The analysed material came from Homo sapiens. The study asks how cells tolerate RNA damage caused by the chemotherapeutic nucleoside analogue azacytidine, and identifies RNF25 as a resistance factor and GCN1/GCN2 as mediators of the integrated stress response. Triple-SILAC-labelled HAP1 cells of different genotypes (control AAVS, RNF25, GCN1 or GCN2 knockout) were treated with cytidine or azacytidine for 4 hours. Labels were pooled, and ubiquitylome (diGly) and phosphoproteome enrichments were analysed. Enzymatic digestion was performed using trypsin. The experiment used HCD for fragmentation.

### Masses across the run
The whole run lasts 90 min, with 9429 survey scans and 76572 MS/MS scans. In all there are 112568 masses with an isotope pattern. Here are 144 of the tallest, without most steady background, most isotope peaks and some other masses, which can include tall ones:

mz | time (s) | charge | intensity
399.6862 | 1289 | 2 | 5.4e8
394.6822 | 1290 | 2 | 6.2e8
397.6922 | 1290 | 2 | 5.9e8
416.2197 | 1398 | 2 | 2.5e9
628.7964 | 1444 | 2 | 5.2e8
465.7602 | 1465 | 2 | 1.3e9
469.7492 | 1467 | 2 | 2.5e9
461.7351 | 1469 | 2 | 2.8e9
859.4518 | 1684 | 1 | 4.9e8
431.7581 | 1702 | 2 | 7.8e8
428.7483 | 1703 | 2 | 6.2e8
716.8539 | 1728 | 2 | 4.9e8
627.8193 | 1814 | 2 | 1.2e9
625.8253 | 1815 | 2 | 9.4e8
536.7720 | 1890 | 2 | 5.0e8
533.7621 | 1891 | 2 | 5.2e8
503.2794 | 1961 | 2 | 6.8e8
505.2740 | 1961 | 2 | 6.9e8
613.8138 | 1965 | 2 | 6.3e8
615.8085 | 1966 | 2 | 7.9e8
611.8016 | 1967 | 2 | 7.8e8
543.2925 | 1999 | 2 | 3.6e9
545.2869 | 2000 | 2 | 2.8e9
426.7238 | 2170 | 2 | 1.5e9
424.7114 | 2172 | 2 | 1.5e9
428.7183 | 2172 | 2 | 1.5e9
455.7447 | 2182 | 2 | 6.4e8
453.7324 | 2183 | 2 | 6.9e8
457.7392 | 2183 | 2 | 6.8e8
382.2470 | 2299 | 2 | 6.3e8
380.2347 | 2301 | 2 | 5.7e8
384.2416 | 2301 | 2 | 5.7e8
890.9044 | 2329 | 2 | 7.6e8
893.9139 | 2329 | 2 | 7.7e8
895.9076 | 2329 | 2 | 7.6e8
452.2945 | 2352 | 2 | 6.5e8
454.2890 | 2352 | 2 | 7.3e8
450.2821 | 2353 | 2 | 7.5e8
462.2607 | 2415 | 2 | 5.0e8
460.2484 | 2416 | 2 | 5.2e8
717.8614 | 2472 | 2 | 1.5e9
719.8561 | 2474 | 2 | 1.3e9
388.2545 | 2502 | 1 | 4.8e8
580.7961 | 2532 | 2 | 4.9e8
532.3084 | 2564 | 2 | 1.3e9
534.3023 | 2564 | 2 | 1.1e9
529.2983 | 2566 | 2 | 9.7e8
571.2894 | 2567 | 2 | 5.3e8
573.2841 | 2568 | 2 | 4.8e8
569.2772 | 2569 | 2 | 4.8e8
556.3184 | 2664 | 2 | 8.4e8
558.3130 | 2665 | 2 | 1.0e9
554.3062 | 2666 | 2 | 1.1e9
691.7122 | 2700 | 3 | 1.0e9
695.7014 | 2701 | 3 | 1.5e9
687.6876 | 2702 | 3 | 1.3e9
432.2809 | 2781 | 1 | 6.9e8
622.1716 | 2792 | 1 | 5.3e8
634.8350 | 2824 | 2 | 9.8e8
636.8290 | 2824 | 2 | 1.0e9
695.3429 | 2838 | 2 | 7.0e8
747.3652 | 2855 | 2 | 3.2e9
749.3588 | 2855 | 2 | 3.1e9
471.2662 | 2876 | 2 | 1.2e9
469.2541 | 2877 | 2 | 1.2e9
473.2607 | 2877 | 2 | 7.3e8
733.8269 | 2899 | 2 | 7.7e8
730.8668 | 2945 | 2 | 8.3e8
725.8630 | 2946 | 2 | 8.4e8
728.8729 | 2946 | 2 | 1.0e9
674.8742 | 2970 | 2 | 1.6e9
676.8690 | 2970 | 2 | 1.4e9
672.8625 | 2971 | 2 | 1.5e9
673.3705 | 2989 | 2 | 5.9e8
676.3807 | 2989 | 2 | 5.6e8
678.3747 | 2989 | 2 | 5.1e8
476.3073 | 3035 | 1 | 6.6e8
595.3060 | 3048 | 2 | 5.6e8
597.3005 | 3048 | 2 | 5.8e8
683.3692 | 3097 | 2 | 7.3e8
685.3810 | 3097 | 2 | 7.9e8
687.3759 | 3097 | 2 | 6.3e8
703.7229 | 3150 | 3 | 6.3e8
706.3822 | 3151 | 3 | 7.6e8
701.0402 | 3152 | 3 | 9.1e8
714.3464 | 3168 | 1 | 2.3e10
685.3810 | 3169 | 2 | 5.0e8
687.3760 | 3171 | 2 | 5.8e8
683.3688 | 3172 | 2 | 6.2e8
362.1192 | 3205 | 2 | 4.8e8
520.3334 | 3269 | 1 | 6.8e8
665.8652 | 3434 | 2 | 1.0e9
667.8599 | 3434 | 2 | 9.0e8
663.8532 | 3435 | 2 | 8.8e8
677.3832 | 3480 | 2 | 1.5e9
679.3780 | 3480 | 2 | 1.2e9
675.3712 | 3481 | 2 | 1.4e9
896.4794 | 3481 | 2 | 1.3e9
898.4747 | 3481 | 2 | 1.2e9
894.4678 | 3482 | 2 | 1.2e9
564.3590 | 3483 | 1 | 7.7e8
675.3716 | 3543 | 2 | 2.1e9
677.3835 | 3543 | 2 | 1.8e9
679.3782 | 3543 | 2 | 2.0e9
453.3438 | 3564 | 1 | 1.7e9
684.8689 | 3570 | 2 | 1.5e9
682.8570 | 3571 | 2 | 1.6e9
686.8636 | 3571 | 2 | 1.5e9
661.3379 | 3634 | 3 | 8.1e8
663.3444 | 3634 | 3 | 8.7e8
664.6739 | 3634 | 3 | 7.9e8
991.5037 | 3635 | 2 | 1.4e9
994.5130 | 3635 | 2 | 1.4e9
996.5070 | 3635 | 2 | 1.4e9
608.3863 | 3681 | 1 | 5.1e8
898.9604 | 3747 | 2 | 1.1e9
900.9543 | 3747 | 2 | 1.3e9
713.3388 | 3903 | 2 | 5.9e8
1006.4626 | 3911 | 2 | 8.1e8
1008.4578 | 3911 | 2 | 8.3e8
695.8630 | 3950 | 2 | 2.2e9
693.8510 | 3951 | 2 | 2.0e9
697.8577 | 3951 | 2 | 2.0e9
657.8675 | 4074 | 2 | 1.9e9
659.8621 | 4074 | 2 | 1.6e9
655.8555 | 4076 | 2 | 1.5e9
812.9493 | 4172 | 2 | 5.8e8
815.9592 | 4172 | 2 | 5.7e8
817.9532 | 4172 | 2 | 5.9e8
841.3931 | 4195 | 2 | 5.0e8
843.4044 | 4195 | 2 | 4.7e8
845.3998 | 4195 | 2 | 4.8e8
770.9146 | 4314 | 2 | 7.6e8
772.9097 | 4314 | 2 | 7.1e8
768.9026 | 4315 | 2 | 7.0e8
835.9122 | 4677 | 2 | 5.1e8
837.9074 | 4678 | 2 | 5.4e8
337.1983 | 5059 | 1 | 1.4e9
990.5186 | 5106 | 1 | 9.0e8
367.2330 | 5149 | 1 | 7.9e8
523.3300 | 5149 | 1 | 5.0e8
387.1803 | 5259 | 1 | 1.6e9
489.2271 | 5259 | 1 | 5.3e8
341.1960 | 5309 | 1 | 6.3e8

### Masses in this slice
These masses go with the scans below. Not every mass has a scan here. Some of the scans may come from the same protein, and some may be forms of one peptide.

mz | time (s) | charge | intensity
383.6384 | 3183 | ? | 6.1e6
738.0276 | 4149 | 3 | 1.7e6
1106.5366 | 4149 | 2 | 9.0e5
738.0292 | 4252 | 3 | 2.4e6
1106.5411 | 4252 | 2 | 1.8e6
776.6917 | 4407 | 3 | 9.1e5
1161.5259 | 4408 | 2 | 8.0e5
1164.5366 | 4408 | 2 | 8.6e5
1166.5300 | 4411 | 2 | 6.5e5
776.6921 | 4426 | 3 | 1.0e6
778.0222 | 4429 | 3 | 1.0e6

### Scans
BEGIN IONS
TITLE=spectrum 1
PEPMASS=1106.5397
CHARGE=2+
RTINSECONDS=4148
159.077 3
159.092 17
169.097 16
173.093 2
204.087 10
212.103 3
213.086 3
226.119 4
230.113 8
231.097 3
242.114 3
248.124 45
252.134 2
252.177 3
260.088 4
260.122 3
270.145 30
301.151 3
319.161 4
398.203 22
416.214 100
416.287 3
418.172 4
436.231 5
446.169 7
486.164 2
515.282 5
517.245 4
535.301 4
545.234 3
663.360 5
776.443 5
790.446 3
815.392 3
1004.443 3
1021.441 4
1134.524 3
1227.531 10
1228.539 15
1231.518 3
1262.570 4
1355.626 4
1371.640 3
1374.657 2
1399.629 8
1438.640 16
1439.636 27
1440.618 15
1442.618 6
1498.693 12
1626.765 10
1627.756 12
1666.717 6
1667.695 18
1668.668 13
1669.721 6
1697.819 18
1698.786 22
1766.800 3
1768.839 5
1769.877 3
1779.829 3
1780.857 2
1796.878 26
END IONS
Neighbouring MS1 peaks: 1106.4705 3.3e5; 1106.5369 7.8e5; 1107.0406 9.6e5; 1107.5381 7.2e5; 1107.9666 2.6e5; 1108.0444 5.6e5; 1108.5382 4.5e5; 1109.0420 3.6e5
Identified fragments: [(159.077, "b2"), (169.097, "internal PA"), (173.093, "internal AT"), (230.113, "y2-H2O"), (231.097, "y2-NH3"), (242.114, "b3-H2O"), (248.124, "y2"), (252.134, "internal PAT-H2O"), (260.122, "b3"), (270.145, "internal PAT"), (301.151, "y3-H2O"), (319.161, "y3"), (398.203, "y4-H2O"), (416.214, "y4"), (436.231, "internal HVQA"), (486.164, "internal C[+125.0477]EQ"), (515.282, "y5"), (1021.441, "b8"), (1134.524, "b9"), (1262.570, "b10"), (1371.640, "a11"), (1399.629, "b11"), (1498.693, "b12"), (1626.765, "b13"), (1627.756, "b13 isotope"), (1697.819, "b14"), (1779.829, "b15-NH3"), (1796.878, "b15")]
Possible identities: {"SATYC[+125.0477]EQLLQHVQAVPATQ": "90%"}

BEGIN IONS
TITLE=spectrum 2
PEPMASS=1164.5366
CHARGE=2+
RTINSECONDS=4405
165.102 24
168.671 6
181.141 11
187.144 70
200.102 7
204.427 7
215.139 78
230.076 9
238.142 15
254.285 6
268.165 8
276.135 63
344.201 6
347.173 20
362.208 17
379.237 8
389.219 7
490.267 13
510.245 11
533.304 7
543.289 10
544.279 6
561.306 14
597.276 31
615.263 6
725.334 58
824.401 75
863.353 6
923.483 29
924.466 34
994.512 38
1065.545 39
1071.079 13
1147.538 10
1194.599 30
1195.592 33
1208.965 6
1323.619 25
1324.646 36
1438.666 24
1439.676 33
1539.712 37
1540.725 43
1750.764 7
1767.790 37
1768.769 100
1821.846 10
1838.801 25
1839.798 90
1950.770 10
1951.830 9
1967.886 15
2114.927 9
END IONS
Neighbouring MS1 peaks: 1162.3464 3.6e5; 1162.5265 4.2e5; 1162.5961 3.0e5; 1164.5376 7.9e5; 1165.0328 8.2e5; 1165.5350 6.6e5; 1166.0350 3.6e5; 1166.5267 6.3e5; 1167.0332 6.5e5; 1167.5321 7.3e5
Identified fragments: [(181.141, "y1"), (187.144, "a2"), (200.102, "internal QA"), (215.139, "b2"), (276.135, "internal FQ"), (344.201, "b3-H2O"), (347.173, "internal FQA"), (362.208, "b3"), (389.219, "internal LFQ"), (490.267, "b4"), (510.245, "y3"), (543.289, "b5-H2O"), (544.279, "b5-NH3"), (561.306, "b5"), (597.276, "y4"), (725.334, "y5"), (824.401, "y6"), (923.483, "y7"), (994.512, "y8"), (1065.545, "y9"), (1194.599, "y10"), (1195.592, "y10 isotope"), (1323.619, "y11"), (1438.666, "y12"), (1439.676, "y12 isotope"), (1539.712, "y13"), (1540.725, "y13 isotope"), (1767.790, "y14"), (1838.801, "y15")]
Possible identities: {"TLFQAC[+125.0477]TDEEAAVVQSC[+125.0477]TR[+6.0201]": "90%"}

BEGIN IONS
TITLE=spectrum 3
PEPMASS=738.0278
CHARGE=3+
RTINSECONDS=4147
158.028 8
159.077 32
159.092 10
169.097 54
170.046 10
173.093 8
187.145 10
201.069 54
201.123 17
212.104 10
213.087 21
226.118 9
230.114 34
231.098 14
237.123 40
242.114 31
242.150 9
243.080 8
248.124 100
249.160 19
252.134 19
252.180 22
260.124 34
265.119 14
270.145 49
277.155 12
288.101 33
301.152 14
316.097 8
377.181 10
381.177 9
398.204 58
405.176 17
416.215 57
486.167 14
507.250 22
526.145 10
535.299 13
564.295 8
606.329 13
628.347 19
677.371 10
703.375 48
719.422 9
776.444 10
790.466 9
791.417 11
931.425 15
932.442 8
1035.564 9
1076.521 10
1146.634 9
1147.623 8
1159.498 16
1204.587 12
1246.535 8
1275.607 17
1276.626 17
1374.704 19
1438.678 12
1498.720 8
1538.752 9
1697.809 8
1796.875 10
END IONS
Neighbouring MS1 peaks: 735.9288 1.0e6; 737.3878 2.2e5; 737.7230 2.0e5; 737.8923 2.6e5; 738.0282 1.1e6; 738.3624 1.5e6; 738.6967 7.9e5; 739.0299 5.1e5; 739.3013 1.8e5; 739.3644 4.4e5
The same neutral mass as scan 1, at another charge and at about the same time. Recurring here: that scan's b2, b3, b12, b14, b15, y2 and y4.
Identified fragments: [(159.077, "b2"), (230.114, "y2-H2O"), (231.098, "y2-NH3"), (242.114, "b3-H2O"), (248.124, "y2"), (252.134, "internal PAT-H2O"), (260.124, "b3"), (270.145, "internal PAT"), (301.152, "y3-H2O"), (398.204, "y4-H2O"), (405.176, "b4-H2O"), (416.215, "y4"), (486.167, "internal C[+125.0477]EQ"), (1498.720, "b12"), (1697.809, "b14"), (1796.875, "b15")]
Possible identities: {"SATYC[+125.0477]EQLLQHVQAVPATQ": "90%"}

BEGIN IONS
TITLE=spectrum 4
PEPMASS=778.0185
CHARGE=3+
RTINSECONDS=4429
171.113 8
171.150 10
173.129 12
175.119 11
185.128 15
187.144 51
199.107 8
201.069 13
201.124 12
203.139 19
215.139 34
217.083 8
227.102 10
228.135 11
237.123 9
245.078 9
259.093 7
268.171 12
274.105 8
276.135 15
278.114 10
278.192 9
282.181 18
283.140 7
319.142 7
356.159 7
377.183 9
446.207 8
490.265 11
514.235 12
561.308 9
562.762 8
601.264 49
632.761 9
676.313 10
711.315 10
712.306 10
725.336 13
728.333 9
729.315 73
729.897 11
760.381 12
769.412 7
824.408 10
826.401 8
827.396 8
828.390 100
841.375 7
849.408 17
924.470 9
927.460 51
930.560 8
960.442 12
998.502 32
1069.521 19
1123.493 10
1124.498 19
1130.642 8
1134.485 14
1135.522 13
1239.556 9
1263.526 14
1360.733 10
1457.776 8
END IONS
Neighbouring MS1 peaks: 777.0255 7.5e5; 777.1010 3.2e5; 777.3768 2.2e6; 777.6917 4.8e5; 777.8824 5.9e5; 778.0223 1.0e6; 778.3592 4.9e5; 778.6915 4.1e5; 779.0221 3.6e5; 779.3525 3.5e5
Compared with scan 2, this peptide measures about 3.98 Da heavier. Recurring here: scan 2's b2, b4 and b5. Shifted by that mass: that scan's y4 to 601.264, y5 to 729.315, y6 to 828.390, y7 to 927.460, y8 to 998.502.
Identified fragments: [(171.113, "internal AV"), (185.128, "y1"), (187.144, "a2"), (215.139, "b2"), (217.083, "internal TD"), (228.135, "internal VQ"), (245.078, "internal DE"), (259.093, "internal EE"), (276.135, "internal FQ"), (356.159, "y5-H2O 2+"), (490.265, "b4"), (514.235, "y3"), (561.308, "b5"), (601.264, "y4"), (711.315, "y5-H2O"), (712.306, "y5-NH3"), (729.315, "y5"), (828.390, "y6"), (927.460, "y7"), (998.502, "y8"), (1069.521, "y9"), (1134.485, "b9"), (1263.526, "b10")]
Possible identities: {"TLFQAC[+125.0477]TDEEAAVVQSC[+125.0477]TR[+10.0083]": "90%"}

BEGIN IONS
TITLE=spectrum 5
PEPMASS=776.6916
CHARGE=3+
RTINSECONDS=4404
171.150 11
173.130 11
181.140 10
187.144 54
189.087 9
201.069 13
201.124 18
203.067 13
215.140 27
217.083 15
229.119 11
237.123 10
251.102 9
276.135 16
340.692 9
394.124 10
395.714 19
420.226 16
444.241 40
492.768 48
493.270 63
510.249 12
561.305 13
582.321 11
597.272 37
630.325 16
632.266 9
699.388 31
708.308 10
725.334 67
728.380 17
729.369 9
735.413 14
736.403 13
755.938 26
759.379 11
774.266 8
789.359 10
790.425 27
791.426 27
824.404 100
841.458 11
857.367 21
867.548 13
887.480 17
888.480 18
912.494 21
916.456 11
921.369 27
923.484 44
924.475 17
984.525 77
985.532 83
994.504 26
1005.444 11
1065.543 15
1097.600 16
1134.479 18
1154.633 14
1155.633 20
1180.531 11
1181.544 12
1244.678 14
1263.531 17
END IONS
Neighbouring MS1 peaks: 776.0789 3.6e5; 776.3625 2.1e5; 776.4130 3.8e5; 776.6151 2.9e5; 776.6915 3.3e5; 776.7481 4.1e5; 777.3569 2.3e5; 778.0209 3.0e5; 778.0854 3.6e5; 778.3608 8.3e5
The same neutral mass as scan 2, at another charge and at about the same time. Recurring here: scan 2's y1, y3, y4, y5, y6, y7, y8 and y9.
Identified fragments: [(181.140, "y1"), (187.144, "a2"), (215.140, "b2"), (510.249, "y3"), (561.305, "b5"), (597.272, "y4"), (708.308, "y5-NH3"), (725.334, "y5"), (789.359, "b6"), (824.404, "y6"), (923.484, "y7"), (994.504, "y8"), (1005.444, "b8"), (1065.543, "y9"), (1134.479, "b9"), (1263.531, "b10")]
Possible identities: {"TLFQAC[+125.0477]TDEEAAVVQSC[+125.0477]TR[+6.0201]": "90%"}

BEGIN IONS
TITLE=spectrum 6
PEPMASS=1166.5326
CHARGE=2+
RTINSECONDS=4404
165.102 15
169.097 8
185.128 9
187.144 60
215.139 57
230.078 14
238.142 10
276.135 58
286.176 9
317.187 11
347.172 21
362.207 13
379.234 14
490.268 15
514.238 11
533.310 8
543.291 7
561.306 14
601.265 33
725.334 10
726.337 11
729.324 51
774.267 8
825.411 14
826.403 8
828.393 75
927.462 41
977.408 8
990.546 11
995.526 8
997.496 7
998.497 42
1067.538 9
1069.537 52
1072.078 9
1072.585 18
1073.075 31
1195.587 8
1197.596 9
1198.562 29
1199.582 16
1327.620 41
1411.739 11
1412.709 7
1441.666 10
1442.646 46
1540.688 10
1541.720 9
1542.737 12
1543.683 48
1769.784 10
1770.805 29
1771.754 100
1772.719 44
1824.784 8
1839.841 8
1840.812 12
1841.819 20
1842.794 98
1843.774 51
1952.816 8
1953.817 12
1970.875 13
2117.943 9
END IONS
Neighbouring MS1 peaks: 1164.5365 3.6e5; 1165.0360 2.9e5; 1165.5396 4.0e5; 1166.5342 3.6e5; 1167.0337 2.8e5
Same neutral mass as scan 4, at another charge and at about the same time. Recurring here: that scan's y1, y3, y4, y5, y6, y7, y8 and y9.
Identified fragments: [(185.128, "y1"), (187.144, "a2"), (215.139, "b2"), (276.135, "internal FQ"), (286.176, "y2"), (347.172, "internal FQA"), (362.207, "b3"), (490.268, "b4"), (514.238, "y3"), (533.310, "a5"), (543.291, "b5-H2O"), (561.306, "b5"), (601.265, "y4"), (729.324, "y5"), (828.393, "y6"), (927.462, "y7"), (977.408, "y16-NH3 2+"), (998.497, "y8"), (1069.537, "y9"), (1327.620, "y11"), (1442.646, "y12"), (1543.683, "y13"), (1771.754, "y14"), (1824.784, "y15-H2O"), (1842.794, "y15"), (1953.817, "y16-NH3")]
Possible identities: {"TLFQAC[+125.0477]TDEEAAVVQSC[+125.0477]TR[+10.0083]": "90%"}

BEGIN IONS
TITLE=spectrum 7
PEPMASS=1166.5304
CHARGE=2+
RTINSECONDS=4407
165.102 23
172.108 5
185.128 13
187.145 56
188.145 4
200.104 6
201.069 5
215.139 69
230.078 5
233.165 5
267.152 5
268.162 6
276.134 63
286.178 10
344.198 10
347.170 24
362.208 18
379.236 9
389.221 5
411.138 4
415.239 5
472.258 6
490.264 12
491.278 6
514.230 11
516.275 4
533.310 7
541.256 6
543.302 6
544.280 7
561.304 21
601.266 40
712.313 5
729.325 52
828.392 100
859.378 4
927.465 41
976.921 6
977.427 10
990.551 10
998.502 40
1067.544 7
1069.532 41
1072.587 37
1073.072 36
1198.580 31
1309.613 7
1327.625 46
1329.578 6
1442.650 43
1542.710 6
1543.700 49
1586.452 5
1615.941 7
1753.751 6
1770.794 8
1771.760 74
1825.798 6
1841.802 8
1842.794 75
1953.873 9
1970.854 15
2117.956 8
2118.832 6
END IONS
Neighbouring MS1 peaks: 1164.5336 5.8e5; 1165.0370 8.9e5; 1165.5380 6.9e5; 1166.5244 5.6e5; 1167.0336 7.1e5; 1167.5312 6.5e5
Same precursor as scan 6 and at about the same time. The peaks in common include scan 6's y7, y8, y9, y11, y12, y13, y14 and y15.
Identified fragments: [(172.108, "internal QA-CO"), (185.128, "y1"), (187.145, "a2"), (200.104, "internal QA"), (215.139, "b2"), (268.162, "y2-H2O"), (276.134, "internal FQ"), (286.178, "y2"), (344.198, "b3-H2O"), (347.170, "internal FQA"), (362.208, "b3"), (389.221, "internal LFQ"), (472.258, "b4-H2O"), (490.264, "b4"), (514.230, "y3"), (533.310, "a5"), (544.280, "b5-NH3"), (561.304, "b5"), (601.266, "y4"), (729.325, "y5"), (828.392, "y6"), (927.465, "y7"), (976.921, "y16-H2O 2+"), (977.427, "y16-H2O 2+ isotope"), (998.502, "y8"), (1069.532, "y9"), (1198.580, "y10"), (1309.613, "y11-H2O"), (1327.625, "y11"), (1442.650, "y12"), (1543.700, "y13"), (1753.751, "y14-H2O"), (1771.760, "y14"), (1842.794, "y15"), (1970.854, "y16")]
Possible identities: {"TLFQAC[+125.0477]TDEEAAVVQSC[+125.0477]TR[+10.0083]": "90%"}

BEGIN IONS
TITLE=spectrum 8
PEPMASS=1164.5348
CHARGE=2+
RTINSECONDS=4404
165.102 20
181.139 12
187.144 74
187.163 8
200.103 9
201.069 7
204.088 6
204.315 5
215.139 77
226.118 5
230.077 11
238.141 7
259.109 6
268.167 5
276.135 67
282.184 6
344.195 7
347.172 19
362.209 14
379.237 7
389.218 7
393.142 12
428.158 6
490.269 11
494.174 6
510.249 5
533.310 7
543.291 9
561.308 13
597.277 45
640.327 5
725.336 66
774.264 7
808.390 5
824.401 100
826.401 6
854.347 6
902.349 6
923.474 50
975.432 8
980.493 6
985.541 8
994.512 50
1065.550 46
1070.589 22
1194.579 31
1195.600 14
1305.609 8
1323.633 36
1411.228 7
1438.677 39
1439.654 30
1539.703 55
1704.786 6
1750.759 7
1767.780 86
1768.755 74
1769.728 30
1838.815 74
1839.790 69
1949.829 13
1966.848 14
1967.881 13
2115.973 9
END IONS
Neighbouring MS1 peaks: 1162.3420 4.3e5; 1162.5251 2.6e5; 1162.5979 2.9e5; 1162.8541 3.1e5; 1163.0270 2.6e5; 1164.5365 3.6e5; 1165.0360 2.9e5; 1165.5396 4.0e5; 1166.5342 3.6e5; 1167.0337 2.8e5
Same neutral mass as scan 5, in a different charge state and at about the same time. Shared peaks include that scan's y1, y3, y4, y5, y6, y7, y8 and y9.
Identified fragments: [(181.139, "y1"), (187.144, "a2"), (200.103, "internal QA"), (215.139, "b2"), (276.135, "internal FQ"), (282.184, "y2"), (344.195, "b3-H2O"), (347.172, "internal FQA"), (362.209, "b3"), (389.218, "internal LFQ"), (428.158, "internal QAC[+125.0477]"), (490.269, "b4"), (510.249, "y3"), (533.310, "a5"), (543.291, "b5-H2O"), (561.308, "b5"), (597.277, "y4"), (725.336, "y5"), (824.401, "y6"), (923.474, "y7"), (975.432, "y16-NH3 2+"), (994.512, "y8"), (1065.550, "y9"), (1194.579, "y10"), (1305.609, "y11-H2O"), (1323.633, "y11"), (1438.677, "y12"), (1539.703, "y13"), (1750.759, "y14-NH3"), (1767.780, "y14"), (1838.815, "y15"), (1949.829, "y16-NH3"), (1966.848, "y16")]
Possible identities: {"TLFQAC[+125.0477]TDEEAAVVQSC[+125.0477]TR[+6.0201]": "90%"}

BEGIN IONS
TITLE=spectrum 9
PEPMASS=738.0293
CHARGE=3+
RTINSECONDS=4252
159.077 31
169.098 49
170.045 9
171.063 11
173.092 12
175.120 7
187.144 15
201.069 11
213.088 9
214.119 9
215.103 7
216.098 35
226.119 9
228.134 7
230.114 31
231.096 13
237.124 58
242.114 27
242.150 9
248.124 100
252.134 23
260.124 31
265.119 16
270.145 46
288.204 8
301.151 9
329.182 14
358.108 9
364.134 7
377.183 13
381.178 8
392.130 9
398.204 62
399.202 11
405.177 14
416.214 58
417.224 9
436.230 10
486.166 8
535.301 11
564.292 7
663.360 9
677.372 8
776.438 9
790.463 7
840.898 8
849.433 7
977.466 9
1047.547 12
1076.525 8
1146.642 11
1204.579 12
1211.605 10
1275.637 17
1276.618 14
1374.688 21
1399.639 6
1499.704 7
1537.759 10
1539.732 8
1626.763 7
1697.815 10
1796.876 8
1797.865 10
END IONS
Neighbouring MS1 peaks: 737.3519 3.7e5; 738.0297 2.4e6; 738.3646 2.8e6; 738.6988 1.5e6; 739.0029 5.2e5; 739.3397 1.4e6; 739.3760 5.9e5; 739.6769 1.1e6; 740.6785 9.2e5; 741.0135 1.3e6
Same neutral mass as scan 1, at another charge, but 2 min later. Recurring here: scan 1's b2, b3, b11, b13, b14, b15, y2 and y4.
Identified fragments: [(159.077, "b2"), (230.114, "y2-H2O"), (231.096, "y2-NH3"), (242.114, "b3-H2O"), (248.124, "y2"), (252.134, "internal PAT-H2O"), (260.124, "b3"), (270.145, "internal PAT"), (301.151, "y3-H2O"), (398.204, "y4-H2O"), (405.177, "b4-H2O"), (416.214, "y4"), (436.230, "internal HVQA"), (486.166, "internal C[+125.0477]EQ"), (840.898, "b14-NH3 2+"), (1399.639, "b11"), (1626.763, "b13"), (1697.815, "b14"), (1796.876, "b15"), (1797.865, "b15 isotope")]
Possible identities: {"SATYC[+125.0477]EQLLQHVQAVPATQ": "90%"}

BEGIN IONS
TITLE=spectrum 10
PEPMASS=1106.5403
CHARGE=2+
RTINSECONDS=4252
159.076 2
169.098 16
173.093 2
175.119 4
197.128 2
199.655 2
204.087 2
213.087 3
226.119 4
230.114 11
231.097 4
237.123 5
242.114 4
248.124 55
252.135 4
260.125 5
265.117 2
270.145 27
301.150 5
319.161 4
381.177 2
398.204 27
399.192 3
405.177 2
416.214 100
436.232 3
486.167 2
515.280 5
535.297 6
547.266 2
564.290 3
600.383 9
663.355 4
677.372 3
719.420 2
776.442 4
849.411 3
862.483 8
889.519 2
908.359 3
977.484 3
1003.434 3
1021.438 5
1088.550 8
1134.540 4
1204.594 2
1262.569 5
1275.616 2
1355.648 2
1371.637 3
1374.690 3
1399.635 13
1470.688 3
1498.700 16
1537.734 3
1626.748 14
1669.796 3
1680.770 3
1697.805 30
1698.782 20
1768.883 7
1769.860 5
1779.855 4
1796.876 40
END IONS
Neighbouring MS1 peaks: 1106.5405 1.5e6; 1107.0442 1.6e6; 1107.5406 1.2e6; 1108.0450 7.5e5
Same neutral mass as scan 9, in a different charge state and at about the same time. The peaks in common include scan 9's b2, b3, b11, b13, b14, b15, y2 and y4.
Identified fragments: [(159.076, "b2"), (169.098, "internal PA"), (173.093, "internal AT"), (197.128, "internal VP"), (230.114, "y2-H2O"), (231.097, "y2-NH3"), (237.123, "internal TY-CO"), (242.114, "b3-H2O"), (248.124, "y2"), (252.135, "internal PAT-H2O"), (260.125, "b3"), (265.117, "internal TY"), (270.145, "internal PAT"), (301.150, "y3-H2O"), (319.161, "y3"), (398.204, "y4-H2O"), (399.192, "y4-NH3"), (405.177, "b4-H2O"), (416.214, "y4"), (436.232, "internal HVQA"), (486.167, "internal C[+125.0477]EQ"), (515.280, "y5"), (849.411, "b14 2+"), (908.359, "b7"), (1003.434, "b8-H2O"), (1021.438, "b8"), (1262.569, "b10"), (1371.637, "a11"), (1399.635, "b11"), (1498.700, "b12"), (1626.748, "b13"), (1669.796, "a14"), (1680.770, "b14-NH3"), (1697.805, "b14"), (1779.855, "b15-NH3"), (1796.876, "b15")]
Possible identities: {"SATYC[+125.0477]EQLLQHVQAVPATQ": "90%"}

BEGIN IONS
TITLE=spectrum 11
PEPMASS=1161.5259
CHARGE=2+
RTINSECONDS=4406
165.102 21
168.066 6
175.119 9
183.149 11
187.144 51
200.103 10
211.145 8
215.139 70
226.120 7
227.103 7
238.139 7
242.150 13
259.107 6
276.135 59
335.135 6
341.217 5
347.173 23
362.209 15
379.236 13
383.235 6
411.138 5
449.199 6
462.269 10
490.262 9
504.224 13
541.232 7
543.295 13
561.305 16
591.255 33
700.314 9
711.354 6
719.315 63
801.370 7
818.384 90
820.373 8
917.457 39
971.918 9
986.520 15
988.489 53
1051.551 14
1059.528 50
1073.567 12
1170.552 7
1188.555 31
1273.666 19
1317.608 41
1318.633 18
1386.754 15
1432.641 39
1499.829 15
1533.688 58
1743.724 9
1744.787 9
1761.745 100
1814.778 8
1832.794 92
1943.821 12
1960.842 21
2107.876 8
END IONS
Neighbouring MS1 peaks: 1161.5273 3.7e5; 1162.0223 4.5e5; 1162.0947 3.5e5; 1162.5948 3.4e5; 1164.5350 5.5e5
Compared with scan 5, this peptide measures about 6.02 Da lighter. Shared peaks include scan 5's b2 and b5. Shifted by that mass: scan 5's y1 to 175.119, y3 to 504.224, y4 to 591.255, y5 to 719.315, y6 to 818.384.
Identified fragments: [(175.119, "y1"), (187.144, "a2"), (200.103, "internal QA"), (215.139, "b2"), (242.150, "internal AAV"), (276.135, "internal FQ"), (341.217, "internal AAVV"), (347.173, "internal FQA"), (362.209, "b3"), (462.269, "a4"), (490.262, "b4"), (504.224, "y3"), (543.295, "b5-H2O"), (561.305, "b5"), (591.255, "y4"), (719.315, "y5"), (818.384, "y6"), (917.457, "y7"), (971.918, "y16-H2O 2+"), (988.489, "y8"), (1059.528, "y9"), (1170.552, "y10-H2O"), (1317.608, "y11"), (1432.641, "y12"), (1533.688, "y13"), (1743.724, "y14-H2O"), (1761.745, "y14"), (1814.778, "y15-H2O"), (1832.794, "y15"), (1943.821, "y16-NH3"), (1960.842, "y16")]
Possible identities: {"TLFQAC[+125.0477]TDEEAAVVQSC[+125.0477]TR": "90%"}

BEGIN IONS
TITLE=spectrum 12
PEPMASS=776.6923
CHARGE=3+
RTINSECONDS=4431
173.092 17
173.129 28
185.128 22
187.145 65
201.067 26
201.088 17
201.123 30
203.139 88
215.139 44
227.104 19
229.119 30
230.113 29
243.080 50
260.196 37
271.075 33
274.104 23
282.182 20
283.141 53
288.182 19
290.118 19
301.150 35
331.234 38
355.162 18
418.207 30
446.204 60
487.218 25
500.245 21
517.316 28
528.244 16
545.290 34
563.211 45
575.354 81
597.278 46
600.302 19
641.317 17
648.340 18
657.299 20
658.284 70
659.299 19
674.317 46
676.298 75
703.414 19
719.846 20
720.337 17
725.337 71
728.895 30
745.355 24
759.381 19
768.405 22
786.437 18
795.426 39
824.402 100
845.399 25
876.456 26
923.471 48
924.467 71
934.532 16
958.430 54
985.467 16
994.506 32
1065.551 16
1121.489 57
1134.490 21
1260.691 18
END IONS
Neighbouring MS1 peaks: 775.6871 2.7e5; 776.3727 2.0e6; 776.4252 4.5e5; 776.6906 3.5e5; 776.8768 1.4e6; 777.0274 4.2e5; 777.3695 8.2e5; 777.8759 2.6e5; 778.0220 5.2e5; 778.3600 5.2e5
Same neutral mass as scan 8, in a different charge state and at about the same time. Shared peaks include that scan's b2, y2, y4, y5, y6, y7, y8 and y9.
Identified fragments: [(187.145, "a2"), (215.139, "b2"), (282.182, "y2"), (597.278, "y4"), (719.846, "y12 2+"), (725.337, "y5"), (824.402, "y6"), (923.471, "y7"), (994.506, "y8"), (1065.551, "y9"), (1134.490, "b9")]
Possible identities: {"TLFQAC[+125.0477]TDEEAAVVQSC[+125.0477]TR[+6.0201]": "90%"}

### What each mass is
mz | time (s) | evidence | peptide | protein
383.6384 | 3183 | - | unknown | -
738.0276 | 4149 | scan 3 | SATYC[+125.0477]EQLLQHVQAVPATQ | DNAAF5
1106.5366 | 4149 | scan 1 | SATYC[+125.0477]EQLLQHVQAVPATQ | DNAAF5
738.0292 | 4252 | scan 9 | SATYC[+125.0477]EQLLQHVQAVPATQ | DNAAF5
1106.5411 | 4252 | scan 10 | SATYC[+125.0477]EQLLQHVQAVPATQ | DNAAF5
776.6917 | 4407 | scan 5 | TLFQAC[+125.0477]TDEEAAVVQSC[+125.0477]TR[+6.0201] | DNAAF5
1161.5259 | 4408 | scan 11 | TLFQAC[+125.0477]TDEEAAVVQSC[+125.0477]TR | DNAAF5
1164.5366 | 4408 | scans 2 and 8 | TLFQAC[+125.0477]TDEEAAVVQSC[+125.0477]TR[+6.0201] | DNAAF5
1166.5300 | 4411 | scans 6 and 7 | TLFQAC[+125.0477]TDEEAAVVQSC[+125.0477]TR[+10.0083] | DNAAF5
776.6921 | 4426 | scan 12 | TLFQAC[+125.0477]TDEEAAVVQSC[+125.0477]TR[+6.0201] | DNAAF5
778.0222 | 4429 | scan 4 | TLFQAC[+125.0477]TDEEAAVVQSC[+125.0477]TR[+10.0083] | DNAAF5

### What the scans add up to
- Scans 1, 2, 3, 4, 5, 6, 7, 8, 9, 10, 11 and 12: 2 peptides of Dynein axonemal assembly factor 5 (DNAAF5, Q86Y56). These scans cover residues 404-422 and 837-855 of its 855 residues.